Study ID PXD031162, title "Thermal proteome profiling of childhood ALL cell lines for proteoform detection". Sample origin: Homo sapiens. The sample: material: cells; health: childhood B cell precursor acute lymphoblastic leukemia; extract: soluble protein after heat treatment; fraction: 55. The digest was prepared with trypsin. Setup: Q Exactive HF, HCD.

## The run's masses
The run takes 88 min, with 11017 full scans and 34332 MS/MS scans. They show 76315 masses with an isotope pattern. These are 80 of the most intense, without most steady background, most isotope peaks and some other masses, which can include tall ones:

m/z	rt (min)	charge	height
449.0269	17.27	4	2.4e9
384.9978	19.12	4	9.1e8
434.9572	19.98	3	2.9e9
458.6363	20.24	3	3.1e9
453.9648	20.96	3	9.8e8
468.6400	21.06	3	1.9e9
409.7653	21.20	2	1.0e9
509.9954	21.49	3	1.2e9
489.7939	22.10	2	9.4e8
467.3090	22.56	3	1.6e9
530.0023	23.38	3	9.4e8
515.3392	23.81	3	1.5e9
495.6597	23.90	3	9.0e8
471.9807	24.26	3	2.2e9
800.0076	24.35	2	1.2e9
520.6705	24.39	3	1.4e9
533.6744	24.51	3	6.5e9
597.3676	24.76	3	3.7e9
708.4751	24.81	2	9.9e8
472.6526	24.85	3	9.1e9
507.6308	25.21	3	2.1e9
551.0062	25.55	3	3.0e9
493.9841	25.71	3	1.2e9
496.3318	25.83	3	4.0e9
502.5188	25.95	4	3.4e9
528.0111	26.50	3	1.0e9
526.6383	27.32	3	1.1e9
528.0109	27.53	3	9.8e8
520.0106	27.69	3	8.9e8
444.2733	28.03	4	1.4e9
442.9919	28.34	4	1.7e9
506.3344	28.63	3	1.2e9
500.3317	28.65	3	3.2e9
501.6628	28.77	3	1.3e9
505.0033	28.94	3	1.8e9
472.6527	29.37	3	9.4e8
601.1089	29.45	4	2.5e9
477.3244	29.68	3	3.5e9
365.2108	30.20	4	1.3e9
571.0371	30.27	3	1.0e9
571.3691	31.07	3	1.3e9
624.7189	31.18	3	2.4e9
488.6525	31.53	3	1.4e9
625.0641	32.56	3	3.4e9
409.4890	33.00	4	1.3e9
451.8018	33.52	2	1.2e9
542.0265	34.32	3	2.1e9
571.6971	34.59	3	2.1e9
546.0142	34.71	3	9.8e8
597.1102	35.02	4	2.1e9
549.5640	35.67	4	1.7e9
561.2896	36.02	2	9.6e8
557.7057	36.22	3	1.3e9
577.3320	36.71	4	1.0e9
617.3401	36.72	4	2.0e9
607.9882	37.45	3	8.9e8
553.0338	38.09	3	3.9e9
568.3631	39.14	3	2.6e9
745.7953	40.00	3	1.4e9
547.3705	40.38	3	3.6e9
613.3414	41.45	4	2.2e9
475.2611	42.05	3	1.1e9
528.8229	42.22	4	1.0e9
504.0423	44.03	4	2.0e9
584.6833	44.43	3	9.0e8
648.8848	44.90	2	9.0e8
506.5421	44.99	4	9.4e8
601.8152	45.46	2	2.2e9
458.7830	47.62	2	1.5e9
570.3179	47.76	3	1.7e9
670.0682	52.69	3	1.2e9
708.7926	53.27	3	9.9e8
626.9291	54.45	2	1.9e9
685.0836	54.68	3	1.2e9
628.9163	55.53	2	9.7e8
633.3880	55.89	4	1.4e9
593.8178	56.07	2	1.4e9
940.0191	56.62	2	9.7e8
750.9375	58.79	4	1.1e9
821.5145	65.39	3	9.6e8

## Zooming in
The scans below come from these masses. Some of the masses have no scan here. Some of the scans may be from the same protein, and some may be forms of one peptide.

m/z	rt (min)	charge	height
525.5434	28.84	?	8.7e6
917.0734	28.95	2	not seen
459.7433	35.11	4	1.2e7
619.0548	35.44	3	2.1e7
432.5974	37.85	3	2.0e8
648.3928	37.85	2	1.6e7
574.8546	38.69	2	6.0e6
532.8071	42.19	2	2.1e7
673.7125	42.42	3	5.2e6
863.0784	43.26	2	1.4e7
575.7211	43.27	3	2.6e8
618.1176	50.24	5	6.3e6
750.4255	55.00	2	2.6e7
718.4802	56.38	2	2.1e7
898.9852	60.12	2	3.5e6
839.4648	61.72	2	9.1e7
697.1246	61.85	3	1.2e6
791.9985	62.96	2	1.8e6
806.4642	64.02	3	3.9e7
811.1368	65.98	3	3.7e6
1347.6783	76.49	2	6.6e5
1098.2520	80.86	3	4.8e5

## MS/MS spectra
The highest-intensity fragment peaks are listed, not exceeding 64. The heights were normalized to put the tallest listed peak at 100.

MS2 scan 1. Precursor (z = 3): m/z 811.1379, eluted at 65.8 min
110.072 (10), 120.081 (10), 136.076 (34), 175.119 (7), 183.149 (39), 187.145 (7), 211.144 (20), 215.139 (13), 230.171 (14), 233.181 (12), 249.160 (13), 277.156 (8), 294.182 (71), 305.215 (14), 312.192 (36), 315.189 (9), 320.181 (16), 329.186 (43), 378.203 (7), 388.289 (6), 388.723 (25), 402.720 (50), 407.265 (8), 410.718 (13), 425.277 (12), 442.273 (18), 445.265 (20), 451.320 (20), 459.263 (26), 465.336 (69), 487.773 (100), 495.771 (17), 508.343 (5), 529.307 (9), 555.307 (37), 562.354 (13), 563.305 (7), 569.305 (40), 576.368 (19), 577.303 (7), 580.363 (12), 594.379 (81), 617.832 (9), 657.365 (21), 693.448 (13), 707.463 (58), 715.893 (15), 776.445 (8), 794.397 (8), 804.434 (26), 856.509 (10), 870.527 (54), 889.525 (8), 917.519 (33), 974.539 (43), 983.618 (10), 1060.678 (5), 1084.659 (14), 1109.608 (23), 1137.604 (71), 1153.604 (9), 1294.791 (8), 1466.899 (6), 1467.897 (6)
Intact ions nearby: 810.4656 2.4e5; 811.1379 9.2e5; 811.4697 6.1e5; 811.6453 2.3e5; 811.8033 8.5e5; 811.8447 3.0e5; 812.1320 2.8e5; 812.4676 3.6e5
Rank 1: [TMTpro]-HSQFIGYPITLYLE[Methyl]K[TMTpro], 60%; or [TMTpro]-HSQFLGYPITLYLE[Methyl]K[TMTpro], 25%
The I/L forms fit the peaks equally well.
Protein: Heat shock protein HSP 90-beta (HSP90AB1, P08238) (or a close relative)
Identified fragments (first sequence): 451.320 (y1), 594.379 (y2), 707.463 (y3), 870.527 (y4), 983.618 (y5), 1084.659 (y6), 1294.791 (y8), 442.273 (b1), 529.307 (b2), 657.365 (b3), 329.186 (b3++), 804.434 (b4), 402.720 (b4++), 917.519 (b5), 459.263 (b5++), 974.539 (b6), 487.773 (b6++), 1137.604 (b7), 569.305 (b7++), 617.832 (b8++), 576.368 (y2-H2O), 320.181 (b3-H2O++), 715.893 (b10-H2O++), 889.525 (a5), 1109.608 (a7), 183.149 (int. PI-CO), 187.145 (int. IT-CO), 211.144 (int. PI), 215.139 (int. IT), 249.160 (int. LY-CO), 277.156 (int. LY), 294.182 (int. PIT-H2O), 312.192 (int. PIT), 378.203 (int. TLY), 425.277 (int. PITL), 110.072 (imm H), 120.081 (imm F), 136.076 (imm Y), 305.215 (whole tag)

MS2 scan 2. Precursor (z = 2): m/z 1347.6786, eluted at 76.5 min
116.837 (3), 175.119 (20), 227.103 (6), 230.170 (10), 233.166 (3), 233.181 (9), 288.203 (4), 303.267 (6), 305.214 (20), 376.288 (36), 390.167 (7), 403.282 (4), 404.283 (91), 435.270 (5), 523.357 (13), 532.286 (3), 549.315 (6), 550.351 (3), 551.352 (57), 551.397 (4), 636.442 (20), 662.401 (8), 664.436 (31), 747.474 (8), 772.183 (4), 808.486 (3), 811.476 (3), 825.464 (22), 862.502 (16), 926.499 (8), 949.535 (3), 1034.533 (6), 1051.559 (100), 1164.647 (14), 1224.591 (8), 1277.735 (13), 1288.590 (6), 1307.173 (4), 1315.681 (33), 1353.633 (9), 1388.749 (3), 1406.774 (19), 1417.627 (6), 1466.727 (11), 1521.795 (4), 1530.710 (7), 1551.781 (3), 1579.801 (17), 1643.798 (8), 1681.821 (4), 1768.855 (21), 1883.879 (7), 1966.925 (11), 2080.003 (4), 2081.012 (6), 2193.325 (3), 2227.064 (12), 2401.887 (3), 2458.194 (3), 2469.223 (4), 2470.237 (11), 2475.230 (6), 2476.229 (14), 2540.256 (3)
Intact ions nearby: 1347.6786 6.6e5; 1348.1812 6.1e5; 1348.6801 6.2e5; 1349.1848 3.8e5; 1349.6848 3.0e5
Rank 1: [TMTpro]-VFIM[Oxidation]DSC[Carbamidomethyl]DELIPEYLNFIR, 99%
Protein: Heat shock protein HSP 90-beta (HSP90AB1, P08238)
Identified fragments: 175.119 (y1), 288.203 (y2), 435.270 (y3), 549.315 (y4), 662.401 (y5), 825.464 (y6), 1051.559 (y8), 1164.647 (y9), 1277.735 (y10), 1406.774 (y11), 1521.795 (y12), 1681.821 (y13), 1768.855 (y14), 1883.879 (y15), 404.283 (b1), 551.352 (b2), 664.436 (b3), 811.476 (b4), 926.499 (b5), 1288.590 (b8), 1417.627 (b9), 1530.710 (b10), 1643.798 (b11), 532.286 (y4-NH3), 1034.533 (y8-NH3), 1388.749 (y11-H2O), 1966.925 (y16-CH4SO), 2080.003 (y17-CH4SO), 2227.064 (y18-CH4SO), 747.474 (b4-CH4SO), 862.502 (b5-CH4SO), 949.535 (b6-CH4SO), 1224.591 (b8-CH4SO), 1353.633 (b9-CH4SO), 1579.801 (b11-CH4SO), 376.288 (a1), 523.357 (a2), 636.442 (a3), 1315.681 (p-CH4SO++), 227.103 (int. PE), 390.167 (int. PEY), 305.214 (whole tag), 2081.012 (y17-CH4SO isotope)

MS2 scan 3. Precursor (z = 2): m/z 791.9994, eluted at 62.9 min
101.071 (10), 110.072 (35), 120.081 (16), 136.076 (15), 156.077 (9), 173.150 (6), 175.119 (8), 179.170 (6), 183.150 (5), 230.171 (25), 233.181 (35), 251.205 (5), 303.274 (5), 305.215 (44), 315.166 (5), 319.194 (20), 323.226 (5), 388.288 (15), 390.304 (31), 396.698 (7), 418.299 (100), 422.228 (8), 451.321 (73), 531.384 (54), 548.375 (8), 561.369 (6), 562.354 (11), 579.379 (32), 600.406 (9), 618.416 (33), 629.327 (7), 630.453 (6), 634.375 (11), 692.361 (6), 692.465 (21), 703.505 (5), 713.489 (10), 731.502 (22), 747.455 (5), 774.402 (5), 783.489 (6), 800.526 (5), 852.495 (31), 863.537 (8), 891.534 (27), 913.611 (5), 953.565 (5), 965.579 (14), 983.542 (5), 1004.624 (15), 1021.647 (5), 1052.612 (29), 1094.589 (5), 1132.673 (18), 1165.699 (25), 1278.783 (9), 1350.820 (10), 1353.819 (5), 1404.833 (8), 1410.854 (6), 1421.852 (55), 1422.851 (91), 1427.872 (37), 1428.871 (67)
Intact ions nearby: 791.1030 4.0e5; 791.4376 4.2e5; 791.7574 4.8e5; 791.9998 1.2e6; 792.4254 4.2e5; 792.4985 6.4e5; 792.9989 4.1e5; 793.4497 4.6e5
Rank 1: [TMTpro]-LLSLC[Carbamidomethyl]LQK[TMTpro], 99%
Protein: STE20/SPS1-related proline-alanine-rich protein kinase (STK39, Q9UEW8)
Identified fragments: 451.321 (y1), 579.379 (y2), 692.465 (y3), 852.495 (y4), 965.579 (y5), 1052.612 (y6), 1165.699 (y7), 418.299 (b1), 531.384 (b2), 618.416 (b3), 731.502 (b4), 891.534 (b5), 1004.624 (b6), 1132.673 (b7), 561.369 (y2-H2O), 562.354 (y2-NH3), 600.406 (b3-H2O), 713.489 (b4-H2O), 390.304 (a1), 703.505 (a4), 863.537 (a5), 783.489 (p-NH3++), 101.071 (imm Q), 305.215 (whole tag)

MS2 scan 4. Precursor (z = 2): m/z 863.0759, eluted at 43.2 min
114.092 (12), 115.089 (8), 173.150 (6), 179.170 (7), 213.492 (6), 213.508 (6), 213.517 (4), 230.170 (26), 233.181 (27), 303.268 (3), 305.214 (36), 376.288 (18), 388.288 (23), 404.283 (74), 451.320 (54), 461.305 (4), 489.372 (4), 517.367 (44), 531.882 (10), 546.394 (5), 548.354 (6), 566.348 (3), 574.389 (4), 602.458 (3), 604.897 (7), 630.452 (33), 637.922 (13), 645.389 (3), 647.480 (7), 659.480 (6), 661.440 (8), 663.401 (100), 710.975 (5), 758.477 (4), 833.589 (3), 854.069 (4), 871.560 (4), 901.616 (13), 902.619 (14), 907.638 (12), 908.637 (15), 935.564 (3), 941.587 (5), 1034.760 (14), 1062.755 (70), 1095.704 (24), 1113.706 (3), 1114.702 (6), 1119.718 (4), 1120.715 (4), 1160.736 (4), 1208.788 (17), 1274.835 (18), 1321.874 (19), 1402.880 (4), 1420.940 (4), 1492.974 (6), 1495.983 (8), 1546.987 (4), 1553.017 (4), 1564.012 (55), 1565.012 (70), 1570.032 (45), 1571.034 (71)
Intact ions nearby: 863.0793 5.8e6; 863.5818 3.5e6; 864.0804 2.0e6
Rank 1: [TMTpro]-VILK[TMTpro]PDK[TMTpro], 99%
Protein: Pre-mRNA-processing-splicing factor 8 (PRPF8, Q6P2Q9)
Identified fragments: 451.320 (y1), 566.348 (y2), 663.401 (y3), 1095.704 (y4), 548.354 (y4++), 1208.788 (y5), 604.897 (y5++), 1321.874 (y6), 661.440 (y6++), 404.283 (b1), 517.367 (b2), 630.452 (b3), 1062.755 (b4), 531.882 (b4++), 1274.835 (b6), 637.922 (b6++), 645.389 (y3-H2O), 376.288 (a1), 489.372 (a2), 602.458 (a3), 1034.760 (a4), 854.069 (p-H2O++), 546.394 (int. LK[TMTpro]), 659.480 (int. ILK[TMTpro]), 758.477 (int. LK[TMTpro]PD), 305.214 (whole tag)

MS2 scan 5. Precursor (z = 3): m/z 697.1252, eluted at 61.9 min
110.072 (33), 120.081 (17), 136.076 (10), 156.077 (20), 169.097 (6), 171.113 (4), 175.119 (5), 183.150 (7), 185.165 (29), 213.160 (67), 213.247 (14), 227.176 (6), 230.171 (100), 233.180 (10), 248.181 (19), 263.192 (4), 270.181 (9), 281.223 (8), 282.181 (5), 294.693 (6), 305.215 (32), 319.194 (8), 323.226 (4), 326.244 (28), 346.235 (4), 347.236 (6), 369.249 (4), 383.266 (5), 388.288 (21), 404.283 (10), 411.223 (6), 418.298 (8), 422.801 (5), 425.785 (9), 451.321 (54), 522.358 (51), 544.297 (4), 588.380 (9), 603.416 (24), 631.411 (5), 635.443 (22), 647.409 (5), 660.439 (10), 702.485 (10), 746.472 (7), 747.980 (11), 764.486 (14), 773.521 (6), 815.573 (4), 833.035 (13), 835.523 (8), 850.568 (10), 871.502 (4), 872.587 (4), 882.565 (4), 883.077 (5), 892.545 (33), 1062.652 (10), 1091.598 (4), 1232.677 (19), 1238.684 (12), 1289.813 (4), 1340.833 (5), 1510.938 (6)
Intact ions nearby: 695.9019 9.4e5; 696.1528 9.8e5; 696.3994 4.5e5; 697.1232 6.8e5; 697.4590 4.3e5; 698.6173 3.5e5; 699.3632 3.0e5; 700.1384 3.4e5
Rank 1: VLLVGLK[TMTpro]GLGAEIAK[TMTpro], 99%
Protein: SUMO-activating enzyme subunit 1 (SAE1, Q9UBE0)
Identified fragments: 451.321 (y1), 522.358 (y2), 635.443 (y3), 764.486 (y4), 835.523 (y5), 892.545 (y6), 1062.652 (y8), 747.980 (y9++), 833.035 (y11++), 882.565 (y12++), 213.160 (b2), 326.244 (b3), 746.472 (y4-H2O), 185.165 (a2), 270.181 (int. LVG), 383.266 (int. LLVG), 603.416 (int. GLK[TMTpro]), 660.439 (int. GLK[TMTpro]G), 702.485 (int. VGLK[TMTpro]), 305.215 (whole tag)

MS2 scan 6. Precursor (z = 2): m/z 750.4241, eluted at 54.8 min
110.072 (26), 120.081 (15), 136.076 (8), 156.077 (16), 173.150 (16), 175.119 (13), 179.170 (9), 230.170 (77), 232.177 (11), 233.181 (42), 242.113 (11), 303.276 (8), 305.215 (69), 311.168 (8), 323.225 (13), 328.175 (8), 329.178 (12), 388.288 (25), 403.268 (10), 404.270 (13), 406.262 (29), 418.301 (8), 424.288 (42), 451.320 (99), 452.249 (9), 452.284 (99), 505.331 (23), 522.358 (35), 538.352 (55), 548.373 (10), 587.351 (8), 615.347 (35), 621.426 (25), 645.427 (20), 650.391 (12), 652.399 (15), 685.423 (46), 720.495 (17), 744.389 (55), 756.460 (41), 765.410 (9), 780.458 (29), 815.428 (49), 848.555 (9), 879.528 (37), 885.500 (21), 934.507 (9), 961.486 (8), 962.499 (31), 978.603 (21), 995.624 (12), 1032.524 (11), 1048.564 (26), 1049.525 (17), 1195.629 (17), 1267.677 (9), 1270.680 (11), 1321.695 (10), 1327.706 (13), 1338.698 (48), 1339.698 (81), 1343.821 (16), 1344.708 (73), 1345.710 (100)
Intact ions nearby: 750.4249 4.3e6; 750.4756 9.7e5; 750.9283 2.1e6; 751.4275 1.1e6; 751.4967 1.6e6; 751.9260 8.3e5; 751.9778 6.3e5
Rank 1: [TMTpro]-FYEAFSK[TMTpro], 99%
Protein: Heat shock protein HSP 90-beta (HSP90AB1, P08238)
Identified fragments: 451.320 (y1), 538.352 (y2), 685.423 (y3), 756.460 (y4), 885.500 (y5), 1048.564 (y6), 452.284 (b1), 615.347 (b2), 744.389 (b3), 815.428 (b4), 962.499 (b5), 1049.525 (b6), 424.288 (a1), 587.351 (a2), 120.081 (imm F), 136.076 (imm Y), 305.215 (whole tag)

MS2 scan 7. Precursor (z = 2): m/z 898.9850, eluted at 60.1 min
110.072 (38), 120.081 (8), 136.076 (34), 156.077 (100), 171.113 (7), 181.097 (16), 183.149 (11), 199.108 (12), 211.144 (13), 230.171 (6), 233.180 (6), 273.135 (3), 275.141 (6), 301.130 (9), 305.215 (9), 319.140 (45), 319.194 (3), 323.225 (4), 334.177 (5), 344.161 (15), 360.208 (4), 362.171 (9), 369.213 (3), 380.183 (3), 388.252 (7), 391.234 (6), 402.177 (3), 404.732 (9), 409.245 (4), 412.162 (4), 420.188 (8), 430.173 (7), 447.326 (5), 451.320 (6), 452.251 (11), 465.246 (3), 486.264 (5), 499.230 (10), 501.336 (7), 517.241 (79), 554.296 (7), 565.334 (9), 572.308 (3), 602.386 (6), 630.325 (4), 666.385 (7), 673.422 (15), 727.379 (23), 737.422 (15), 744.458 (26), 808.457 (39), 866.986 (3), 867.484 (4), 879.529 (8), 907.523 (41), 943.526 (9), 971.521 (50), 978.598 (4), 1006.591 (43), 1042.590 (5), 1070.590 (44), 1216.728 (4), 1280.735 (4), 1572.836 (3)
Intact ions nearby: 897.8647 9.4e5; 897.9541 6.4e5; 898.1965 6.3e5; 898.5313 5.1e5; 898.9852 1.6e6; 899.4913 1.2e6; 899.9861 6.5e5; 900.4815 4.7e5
Rank 1: [TMTpro]-M[Oxidation]ITAAYVPLPTYH, 99%
Protein: RNA-binding protein 39 (RBM39, Q14498)
Identified fragments: 156.077 (y1), 319.140 (y2), 420.188 (y3), 517.241 (y4), 630.325 (y5), 727.379 (y6), 452.251 (b1), 565.334 (b2), 666.385 (b3), 737.422 (b4), 808.457 (b5), 971.521 (b6), 1070.590 (b7), 1280.735 (b9), 301.130 (y2-H2O), 402.177 (y3-H2O), 499.230 (y4-H2O), 501.336 (b2-CH4SO), 602.386 (b3-CH4SO), 673.422 (b4-CH4SO), 744.458 (b5-CH4SO), 907.523 (b6-CH4SO), 1006.591 (b7-CH4SO), 1216.728 (b9-CH4SO), 943.526 (a6), 1042.590 (a7), 866.986 (p-CH4SO++), 171.113 (int. PT-CO), 181.097 (int. PT-H2O), 183.149 (int. PL-CO), 199.108 (int. PT), 211.144 (int. PL), 334.177 (int. AYV), 344.161 (int. PTY-H2O), 362.171 (int. PTY), 409.245 (int. PLPT), 572.308 (int. PLPTY), 110.072 (imm H), 136.076 (imm Y), 305.215 (whole tag), 867.484 (p-CH4SO++ isotope)

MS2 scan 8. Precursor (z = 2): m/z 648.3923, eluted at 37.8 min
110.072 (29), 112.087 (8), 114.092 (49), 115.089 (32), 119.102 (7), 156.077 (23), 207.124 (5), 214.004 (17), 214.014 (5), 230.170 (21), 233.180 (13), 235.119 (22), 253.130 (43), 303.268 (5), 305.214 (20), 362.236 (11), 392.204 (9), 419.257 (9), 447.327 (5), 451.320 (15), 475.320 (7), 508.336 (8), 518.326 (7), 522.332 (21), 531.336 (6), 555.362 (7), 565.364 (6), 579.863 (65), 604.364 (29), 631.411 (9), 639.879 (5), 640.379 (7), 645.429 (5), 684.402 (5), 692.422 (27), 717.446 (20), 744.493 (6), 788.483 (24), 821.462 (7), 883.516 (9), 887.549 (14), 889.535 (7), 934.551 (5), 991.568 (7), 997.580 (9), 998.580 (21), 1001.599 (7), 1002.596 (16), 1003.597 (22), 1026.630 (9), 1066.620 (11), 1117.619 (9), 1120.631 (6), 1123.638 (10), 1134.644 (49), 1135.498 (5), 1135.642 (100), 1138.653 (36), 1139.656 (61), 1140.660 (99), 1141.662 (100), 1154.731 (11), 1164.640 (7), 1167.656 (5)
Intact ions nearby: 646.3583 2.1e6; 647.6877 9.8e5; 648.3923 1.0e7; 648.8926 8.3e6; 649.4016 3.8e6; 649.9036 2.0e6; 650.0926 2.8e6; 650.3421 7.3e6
Rank 1: [TMTpro]-GIELAVRPH, 99%
Protein: Zinc phosphodiesterase ELAC protein 2 (ELAC2, Q9BQ52)
Identified fragments: 156.077 (y1), 253.130 (y2), 692.422 (y6), 821.462 (y7), 934.551 (y8), 362.236 (b1), 475.320 (b2), 604.364 (b3), 717.446 (b4), 788.483 (b5), 887.549 (b6), 522.332 (b7++), 235.119 (y2-H2O), 392.204 (y3-NH3), 1026.630 (b7-NH3), 447.327 (a2), 639.879 (p-NH3++), 110.072 (imm H), 112.087 (imm R-NH3), 305.214 (whole tag), 640.379 (p-NH3++ isotope)

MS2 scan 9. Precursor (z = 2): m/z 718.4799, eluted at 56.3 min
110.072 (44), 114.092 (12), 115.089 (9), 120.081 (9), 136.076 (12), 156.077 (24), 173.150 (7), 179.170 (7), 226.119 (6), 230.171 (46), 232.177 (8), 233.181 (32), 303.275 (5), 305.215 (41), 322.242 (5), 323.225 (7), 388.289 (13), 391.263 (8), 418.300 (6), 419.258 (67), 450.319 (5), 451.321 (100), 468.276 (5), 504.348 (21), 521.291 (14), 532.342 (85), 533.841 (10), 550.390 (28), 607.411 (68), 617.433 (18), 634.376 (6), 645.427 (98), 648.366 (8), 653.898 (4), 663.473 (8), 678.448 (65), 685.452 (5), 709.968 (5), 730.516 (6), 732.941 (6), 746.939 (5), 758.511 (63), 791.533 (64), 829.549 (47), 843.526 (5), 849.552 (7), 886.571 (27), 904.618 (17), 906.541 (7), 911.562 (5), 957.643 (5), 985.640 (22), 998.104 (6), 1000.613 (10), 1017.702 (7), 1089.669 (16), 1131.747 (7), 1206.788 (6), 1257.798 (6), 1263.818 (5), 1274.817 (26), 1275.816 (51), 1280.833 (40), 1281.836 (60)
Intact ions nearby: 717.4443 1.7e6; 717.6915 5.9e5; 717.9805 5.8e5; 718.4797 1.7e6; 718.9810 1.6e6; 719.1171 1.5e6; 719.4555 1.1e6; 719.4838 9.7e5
Rank 1: [TMTpro]-NLILAGVK[TMTpro], 99%
Protein: SUMO-activating enzyme subunit 1 (SAE1, Q9UBE0)
Identified fragments: 451.321 (y1), 550.390 (y2), 607.411 (y3), 678.448 (y4), 791.533 (y5), 904.618 (y6), 1017.702 (y7), 419.258 (b1), 532.342 (b2), 645.427 (b3), 758.511 (b4), 829.549 (b5), 886.571 (b6), 985.640 (b7), 391.263 (a1), 504.348 (a2), 617.433 (a3), 730.516 (a4), 957.643 (a7), 709.968 (p-NH3++), 305.215 (whole tag)

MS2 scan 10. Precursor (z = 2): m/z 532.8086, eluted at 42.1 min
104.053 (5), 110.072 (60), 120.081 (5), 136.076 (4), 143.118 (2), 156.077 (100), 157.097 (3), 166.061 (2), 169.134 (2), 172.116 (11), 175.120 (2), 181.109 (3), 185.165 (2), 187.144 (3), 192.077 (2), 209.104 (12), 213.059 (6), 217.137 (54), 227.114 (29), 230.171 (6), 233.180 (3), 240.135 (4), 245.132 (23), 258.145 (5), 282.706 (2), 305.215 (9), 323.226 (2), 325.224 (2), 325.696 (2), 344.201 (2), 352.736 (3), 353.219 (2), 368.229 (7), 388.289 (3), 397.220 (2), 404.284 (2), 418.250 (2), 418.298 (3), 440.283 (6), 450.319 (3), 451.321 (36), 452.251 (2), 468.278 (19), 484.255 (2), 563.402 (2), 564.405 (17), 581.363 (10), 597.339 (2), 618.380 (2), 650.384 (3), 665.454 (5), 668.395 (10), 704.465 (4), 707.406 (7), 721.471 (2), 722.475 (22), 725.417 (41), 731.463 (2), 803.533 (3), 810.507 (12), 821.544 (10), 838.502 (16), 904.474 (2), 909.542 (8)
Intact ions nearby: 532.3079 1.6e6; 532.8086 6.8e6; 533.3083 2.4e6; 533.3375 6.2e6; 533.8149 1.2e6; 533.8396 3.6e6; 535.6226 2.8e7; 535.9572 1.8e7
Rank 1: [TMTpro]-YLSGIAH, 99%
Protein: Mitochondrial-processing peptidase subunit alpha (PMPCA, Q10713)
Identified fragments: 156.077 (y1), 227.114 (y2), 397.220 (y4), 484.255 (y5), 597.339 (y6), 468.278 (b1), 581.363 (b2), 668.395 (b3), 725.417 (b4), 838.502 (b5), 909.542 (b6), 209.104 (y2-H2O), 650.384 (b3-H2O), 707.406 (b4-H2O), 440.283 (a1), 810.507 (a5), 240.135 (int. LSG-H2O), 258.145 (int. LSG), 110.072 (imm H), 136.076 (imm Y), 305.215 (whole tag)

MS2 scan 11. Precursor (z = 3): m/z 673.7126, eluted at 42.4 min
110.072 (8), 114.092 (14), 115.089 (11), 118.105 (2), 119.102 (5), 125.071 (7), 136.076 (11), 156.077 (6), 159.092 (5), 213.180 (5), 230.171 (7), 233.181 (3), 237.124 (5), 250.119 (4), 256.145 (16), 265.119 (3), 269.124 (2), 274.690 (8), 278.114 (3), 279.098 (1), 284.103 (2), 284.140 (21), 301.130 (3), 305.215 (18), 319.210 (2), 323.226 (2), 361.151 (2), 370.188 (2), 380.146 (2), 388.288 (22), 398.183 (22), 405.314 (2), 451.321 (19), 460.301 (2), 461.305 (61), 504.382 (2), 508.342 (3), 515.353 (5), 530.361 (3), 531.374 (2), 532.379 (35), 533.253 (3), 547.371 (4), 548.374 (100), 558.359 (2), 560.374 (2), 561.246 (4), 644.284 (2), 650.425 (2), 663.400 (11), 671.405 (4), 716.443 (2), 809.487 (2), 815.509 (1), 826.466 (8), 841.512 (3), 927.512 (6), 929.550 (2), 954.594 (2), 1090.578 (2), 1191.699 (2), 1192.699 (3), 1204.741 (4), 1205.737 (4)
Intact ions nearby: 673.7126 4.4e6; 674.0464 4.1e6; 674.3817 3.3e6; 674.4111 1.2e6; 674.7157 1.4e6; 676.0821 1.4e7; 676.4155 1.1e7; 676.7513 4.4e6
Rank 1: VK[TMTpro]PWNYTYDPK[TMTpro], 99%
Protein: Glycogenin-1 (GYG1, P46976)
Identified fragments: 451.321 (y1), 548.374 (y2), 274.690 (y2++), 663.400 (y3), 826.466 (y4), 927.512 (y5), 1090.578 (y6), 532.379 (b2), 815.509 (b4), 929.550 (b5), 530.361 (y2-H2O), 515.353 (b2-NH3), 504.382 (a2), 237.124 (int. YT-CO), 250.119 (int. NY-CO), 256.145 (int. PW-CO), 265.119 (int. YT), 278.114 (int. NY), 279.098 (int. YD), 284.140 (int. PW), 301.130 (int. WN), 380.146 (int. TYD), 398.183 (int. PWN), 561.246 (int. PWNY), 716.443 (int. K[TMTpro]PW), 136.076 (imm Y), 159.092 (imm W), 305.215 (whole tag)

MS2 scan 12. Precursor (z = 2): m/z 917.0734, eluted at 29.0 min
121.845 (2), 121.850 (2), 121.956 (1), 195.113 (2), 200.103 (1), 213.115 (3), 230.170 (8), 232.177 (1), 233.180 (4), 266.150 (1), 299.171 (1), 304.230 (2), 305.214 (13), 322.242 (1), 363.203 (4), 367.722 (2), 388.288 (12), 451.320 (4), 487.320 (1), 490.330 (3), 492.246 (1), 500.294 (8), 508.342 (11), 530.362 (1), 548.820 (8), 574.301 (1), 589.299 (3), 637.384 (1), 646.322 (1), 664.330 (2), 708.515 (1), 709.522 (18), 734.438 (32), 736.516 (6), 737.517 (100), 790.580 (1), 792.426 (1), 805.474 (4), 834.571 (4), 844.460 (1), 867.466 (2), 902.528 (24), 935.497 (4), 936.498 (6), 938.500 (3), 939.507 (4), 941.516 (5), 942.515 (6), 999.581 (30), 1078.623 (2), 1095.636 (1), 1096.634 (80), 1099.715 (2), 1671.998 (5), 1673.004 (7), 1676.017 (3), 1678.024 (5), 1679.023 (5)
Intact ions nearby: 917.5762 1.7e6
Rank 1: [TMTpro]-K[TMTpro]PPPAPEGK[TMTpro], 99%
Protein: La-related protein 1 (LARP1, Q6PKG0)
Identified fragments: 451.320 (y1), 508.342 (y2), 637.384 (y3), 734.438 (y4), 367.722 (y4++), 805.474 (y5), 902.528 (y6), 999.581 (y7), 500.294 (y7++), 1096.634 (y8), 548.820 (y8++), 737.517 (b1), 834.571 (b2), 1099.715 (b5), 490.330 (y2-H2O), 1078.623 (y8-H2O), 709.522 (a1), 195.113 (int. PP), 266.150 (int. PPA), 363.203 (int. PPPA), 492.246 (int. PPAPE), 589.299 (int. PPPAPE), 305.214 (whole tag)

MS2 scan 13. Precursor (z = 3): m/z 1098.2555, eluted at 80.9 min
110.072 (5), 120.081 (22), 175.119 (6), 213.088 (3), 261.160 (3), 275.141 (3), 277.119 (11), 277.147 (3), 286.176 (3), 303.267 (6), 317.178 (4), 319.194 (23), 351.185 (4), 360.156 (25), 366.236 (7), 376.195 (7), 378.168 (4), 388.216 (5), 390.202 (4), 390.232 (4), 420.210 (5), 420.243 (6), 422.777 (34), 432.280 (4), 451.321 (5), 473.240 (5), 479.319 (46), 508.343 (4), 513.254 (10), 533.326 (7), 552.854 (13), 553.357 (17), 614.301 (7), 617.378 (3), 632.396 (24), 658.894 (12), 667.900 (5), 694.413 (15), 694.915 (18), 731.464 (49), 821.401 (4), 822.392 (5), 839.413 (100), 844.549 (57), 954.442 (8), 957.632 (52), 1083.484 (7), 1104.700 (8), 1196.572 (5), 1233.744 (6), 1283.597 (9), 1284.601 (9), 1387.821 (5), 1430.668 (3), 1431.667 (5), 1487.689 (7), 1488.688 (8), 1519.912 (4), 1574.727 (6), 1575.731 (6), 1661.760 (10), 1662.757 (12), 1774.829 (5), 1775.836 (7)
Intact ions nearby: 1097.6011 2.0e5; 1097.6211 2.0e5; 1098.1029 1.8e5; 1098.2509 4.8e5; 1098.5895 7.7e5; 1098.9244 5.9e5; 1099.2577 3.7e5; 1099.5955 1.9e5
Rank 1: [TMTpro]-DLVVLLFETALLSSGFSLEDPQTHSNR, 99%
Protein: Heat shock protein HSP 90-beta (HSP90AB1, P08238)
Identified fragments: 175.119 (y1), 376.195 (y3), 513.254 (y4), 614.301 (y5), 839.413 (y7), 420.210 (y7++), 954.442 (y8), 1083.484 (y9), 1196.572 (y10), 1283.597 (y11), 1430.668 (y12), 1487.689 (y13), 1574.727 (y14), 1661.760 (y15), 1774.829 (y16), 420.243 (b1), 533.326 (b2), 632.396 (b3), 731.464 (b4), 844.549 (b5), 957.632 (b6), 1104.700 (b7), 1233.744 (b8), 821.401 (y7-H2O), 822.392 (y7-NH3), 1387.821 (b10-H2O), 213.088 (int. DP), 261.160 (int. LF), 277.119 (int. FE), 286.176 (int. TAL), 360.156 (int. FET-H2O), 378.168 (int. FET), 390.202 (int. LFE), 110.072 (imm H), 120.081 (imm F), 1284.601 (y11 isotope), 1431.667 (y12 isotope), 1488.688 (y13 isotope), 1575.731 (y14 isotope), 1662.757 (y15 isotope), 1775.836 (y16 isotope)

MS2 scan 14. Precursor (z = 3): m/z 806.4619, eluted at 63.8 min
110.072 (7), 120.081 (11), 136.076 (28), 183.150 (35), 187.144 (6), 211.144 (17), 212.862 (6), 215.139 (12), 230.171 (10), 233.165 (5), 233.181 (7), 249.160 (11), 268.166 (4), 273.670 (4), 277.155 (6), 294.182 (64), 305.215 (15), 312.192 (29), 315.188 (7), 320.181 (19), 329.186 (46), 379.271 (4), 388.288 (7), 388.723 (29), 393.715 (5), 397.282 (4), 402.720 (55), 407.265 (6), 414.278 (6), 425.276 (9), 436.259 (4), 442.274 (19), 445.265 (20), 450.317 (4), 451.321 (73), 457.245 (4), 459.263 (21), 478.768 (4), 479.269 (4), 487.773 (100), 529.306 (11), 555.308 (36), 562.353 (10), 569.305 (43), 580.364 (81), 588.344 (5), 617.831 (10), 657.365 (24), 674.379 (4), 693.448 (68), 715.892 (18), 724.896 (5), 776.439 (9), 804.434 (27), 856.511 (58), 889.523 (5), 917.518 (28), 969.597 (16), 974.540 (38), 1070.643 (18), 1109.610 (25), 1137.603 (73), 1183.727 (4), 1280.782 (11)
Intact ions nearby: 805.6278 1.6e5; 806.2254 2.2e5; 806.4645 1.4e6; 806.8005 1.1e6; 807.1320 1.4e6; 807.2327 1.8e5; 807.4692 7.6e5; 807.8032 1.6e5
Rank 1: [TMTpro]-HSQFIGYPITLYLEK[TMTpro], 55%; or [TMTpro]-HSQFLGYPITLYLEK[TMTpro], 40%
The I/L forms fit the peaks equally well.
Protein: Heat shock protein HSP 90-beta (HSP90AB1, P08238) (or a close relative)
Identified fragments (first sequence): 451.321 (y1), 580.364 (y2), 693.448 (y3), 856.511 (y4), 969.597 (y5), 1070.643 (y6), 1183.727 (y7), 1280.782 (y8), 442.274 (b1), 529.306 (b2), 657.365 (b3), 329.186 (b3++), 804.434 (b4), 402.720 (b4++), 917.518 (b5), 459.263 (b5++), 974.540 (b6), 487.773 (b6++), 1137.603 (b7), 569.305 (b7++), 617.831 (b8++), 674.379 (b9++), 724.896 (b10++), 562.353 (y2-H2O), 320.181 (b3-H2O++), 393.715 (b4-H2O++), 478.768 (b6-H2O++), 715.892 (b10-H2O++), 414.278 (a1), 776.439 (a4), 889.523 (a5), 1109.610 (a7), 183.150 (int. PI-CO), 187.144 (int. IT-CO), 211.144 (int. PI), 215.139 (int. IT), 249.160 (int. LY-CO), 277.155 (int. LY), 294.182 (int. PIT-H2O), 312.192 (int. PIT), 425.276 (int. PITL), 588.344 (int. PITLY), 110.072 (imm H), 120.081 (imm F), 136.076 (imm Y), 305.215 (whole tag), 479.269 (b6-H2O++ isotope)

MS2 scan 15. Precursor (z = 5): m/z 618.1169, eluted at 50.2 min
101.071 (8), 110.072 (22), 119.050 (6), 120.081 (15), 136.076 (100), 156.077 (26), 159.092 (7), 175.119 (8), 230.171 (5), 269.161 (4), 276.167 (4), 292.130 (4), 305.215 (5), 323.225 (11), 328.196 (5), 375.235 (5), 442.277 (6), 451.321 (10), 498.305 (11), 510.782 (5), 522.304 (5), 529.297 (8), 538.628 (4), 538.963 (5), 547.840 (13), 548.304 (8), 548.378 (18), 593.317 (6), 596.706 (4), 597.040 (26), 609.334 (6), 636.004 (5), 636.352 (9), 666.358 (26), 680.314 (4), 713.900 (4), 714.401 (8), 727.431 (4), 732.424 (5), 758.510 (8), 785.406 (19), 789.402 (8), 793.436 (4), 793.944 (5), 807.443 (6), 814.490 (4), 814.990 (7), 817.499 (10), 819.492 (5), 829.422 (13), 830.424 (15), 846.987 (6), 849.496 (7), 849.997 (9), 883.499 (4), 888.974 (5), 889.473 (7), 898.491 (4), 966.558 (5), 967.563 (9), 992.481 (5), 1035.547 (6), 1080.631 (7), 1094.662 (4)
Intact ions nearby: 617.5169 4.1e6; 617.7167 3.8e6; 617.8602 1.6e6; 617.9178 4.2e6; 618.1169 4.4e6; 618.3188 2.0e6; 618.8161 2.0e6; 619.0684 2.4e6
Rank 1: [TMTpro]-HVNIDHLHVGWYQSTYYGSFVTR at M+3, 98%
Protein: Eukaryotic translation initiation factor 3 subunit H (EIF3H, O15372)
Identified fragments: 175.119 (y1), 276.167 (y2), 375.235 (y3), 522.304 (y4), 609.334 (y5), 666.358 (y6), 829.422 (y7), 992.481 (y8), 442.277 (b1), 328.196 (b3++), 883.499 (b5), 510.782 (b6++), 713.900 (b10++), 292.130 (int. GSF), 101.071 (imm Q), 110.072 (imm H), 120.081 (imm F), 136.076 (imm Y), 159.092 (imm W), 305.215 (whole tag), 714.401 (b10++ isotope), 830.424 (y7 isotope)

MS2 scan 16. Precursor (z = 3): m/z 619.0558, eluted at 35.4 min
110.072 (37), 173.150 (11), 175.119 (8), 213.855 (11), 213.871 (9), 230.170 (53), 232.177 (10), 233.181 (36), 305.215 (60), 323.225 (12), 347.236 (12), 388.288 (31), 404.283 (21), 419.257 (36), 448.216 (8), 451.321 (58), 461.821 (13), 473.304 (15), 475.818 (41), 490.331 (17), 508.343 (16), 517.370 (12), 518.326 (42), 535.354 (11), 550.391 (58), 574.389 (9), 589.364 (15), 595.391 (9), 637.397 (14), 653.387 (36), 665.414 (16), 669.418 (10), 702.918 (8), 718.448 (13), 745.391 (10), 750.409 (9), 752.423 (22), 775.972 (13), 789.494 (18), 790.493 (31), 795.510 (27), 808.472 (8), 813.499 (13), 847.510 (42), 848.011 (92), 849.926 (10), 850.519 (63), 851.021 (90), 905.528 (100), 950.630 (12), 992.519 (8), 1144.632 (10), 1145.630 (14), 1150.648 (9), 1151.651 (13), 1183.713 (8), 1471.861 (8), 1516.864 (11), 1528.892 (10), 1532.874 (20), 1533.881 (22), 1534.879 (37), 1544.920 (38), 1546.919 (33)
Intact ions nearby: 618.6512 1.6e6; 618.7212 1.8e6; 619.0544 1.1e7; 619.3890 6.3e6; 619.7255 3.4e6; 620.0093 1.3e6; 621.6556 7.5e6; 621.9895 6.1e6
Rank 1: [TMTpro]-NVK[TMTpro]PE[Methyl]DVK[TMTpro], 90%
Protein: Mitochondrial-processing peptidase subunit alpha (PMPCA, Q10713)
Identified fragments: 451.321 (y1), 550.391 (y2), 665.414 (y3), 808.472 (y4), 905.528 (y5), 669.418 (y6++), 419.257 (b1), 518.326 (b2), 950.630 (b3), 475.818 (b3++), 653.387 (b6++), 702.918 (b7++), 490.331 (a2), 305.215 (whole tag)

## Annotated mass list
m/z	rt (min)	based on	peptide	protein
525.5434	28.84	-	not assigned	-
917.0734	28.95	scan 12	[TMTpro]-K[TMTpro]PPPAPEGK[TMTpro]	LARP1
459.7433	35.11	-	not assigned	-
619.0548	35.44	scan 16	[TMTpro]-NVK[TMTpro]PE[Methyl]DVK[TMTpro]	PMPCA
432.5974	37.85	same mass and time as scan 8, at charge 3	[TMTpro]-GIELAVRPH	ELAC2
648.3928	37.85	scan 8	[TMTpro]-GIELAVRPH	ELAC2
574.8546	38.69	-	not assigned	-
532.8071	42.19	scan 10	[TMTpro]-YLSGIAH	PMPCA
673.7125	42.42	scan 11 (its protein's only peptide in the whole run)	VK[TMTpro]PWNYTYDPK[TMTpro]	GYG1 (rests on one peptide)
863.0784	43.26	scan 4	[TMTpro]-VILK[TMTpro]PDK[TMTpro]	PRPF8
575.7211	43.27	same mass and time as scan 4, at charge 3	[TMTpro]-VILK[TMTpro]PDK[TMTpro]	PRPF8
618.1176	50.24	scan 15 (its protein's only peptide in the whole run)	[TMTpro]-HVNIDHLHVGWYQSTYYGSFVTR at M+3	EIF3H (rests on one peptide)
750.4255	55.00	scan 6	[TMTpro]-FYEAFSK[TMTpro]	HSP90AB1
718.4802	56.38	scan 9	[TMTpro]-NLILAGVK[TMTpro]	SAE1
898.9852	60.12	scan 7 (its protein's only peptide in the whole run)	[TMTpro]-M[Oxidation]ITAAYVPLPTYH	RBM39 (rests on one peptide)
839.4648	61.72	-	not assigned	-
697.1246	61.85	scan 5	VLLVGLK[TMTpro]GLGAEIAK[TMTpro]	SAE1
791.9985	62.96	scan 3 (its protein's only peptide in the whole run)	[TMTpro]-LLSLC[Carbamidomethyl]LQK[TMTpro]	STK39 (rests on one peptide)
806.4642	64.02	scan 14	[TMTpro]-HSQFIGYPITLYLEK[TMTpro] (I or L uncertain)	HSP90AB1 (or a close relative)
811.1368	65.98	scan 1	[TMTpro]-HSQFIGYPITLYLE[Methyl]K[TMTpro] (I or L uncertain)	HSP90AB1 (or a close relative)
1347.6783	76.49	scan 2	[TMTpro]-VFIM[Oxidation]DSC[Carbamidomethyl]DELIPEYLNFIR	HSP90AB1
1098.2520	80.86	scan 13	[TMTpro]-DLVVLLFETALLSSGFSLEDPQTHSNR	HSP90AB1

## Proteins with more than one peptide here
- Scans 1, 2, 6, 13 and 14: 4 peptides of Heat shock protein HSP 90-beta (HSP90AB1, P08238). These scans cover residues 205-219, 360-378, 429-435 and 653-679 of its 724 residues. 1 of the peptides could also come from a close relative.
- Scans 5 and 9: 2 peptides of SUMO-activating enzyme subunit 1 (SAE1, Q9UBE0). These scans cover residues 39-61 of its 346 residues.
- Scans 10 and 16: 2 peptides of Mitochondrial-processing peptidase subunit alpha (PMPCA, Q10713). These scans cover residues 104-110 and 471-478 of its 525 residues.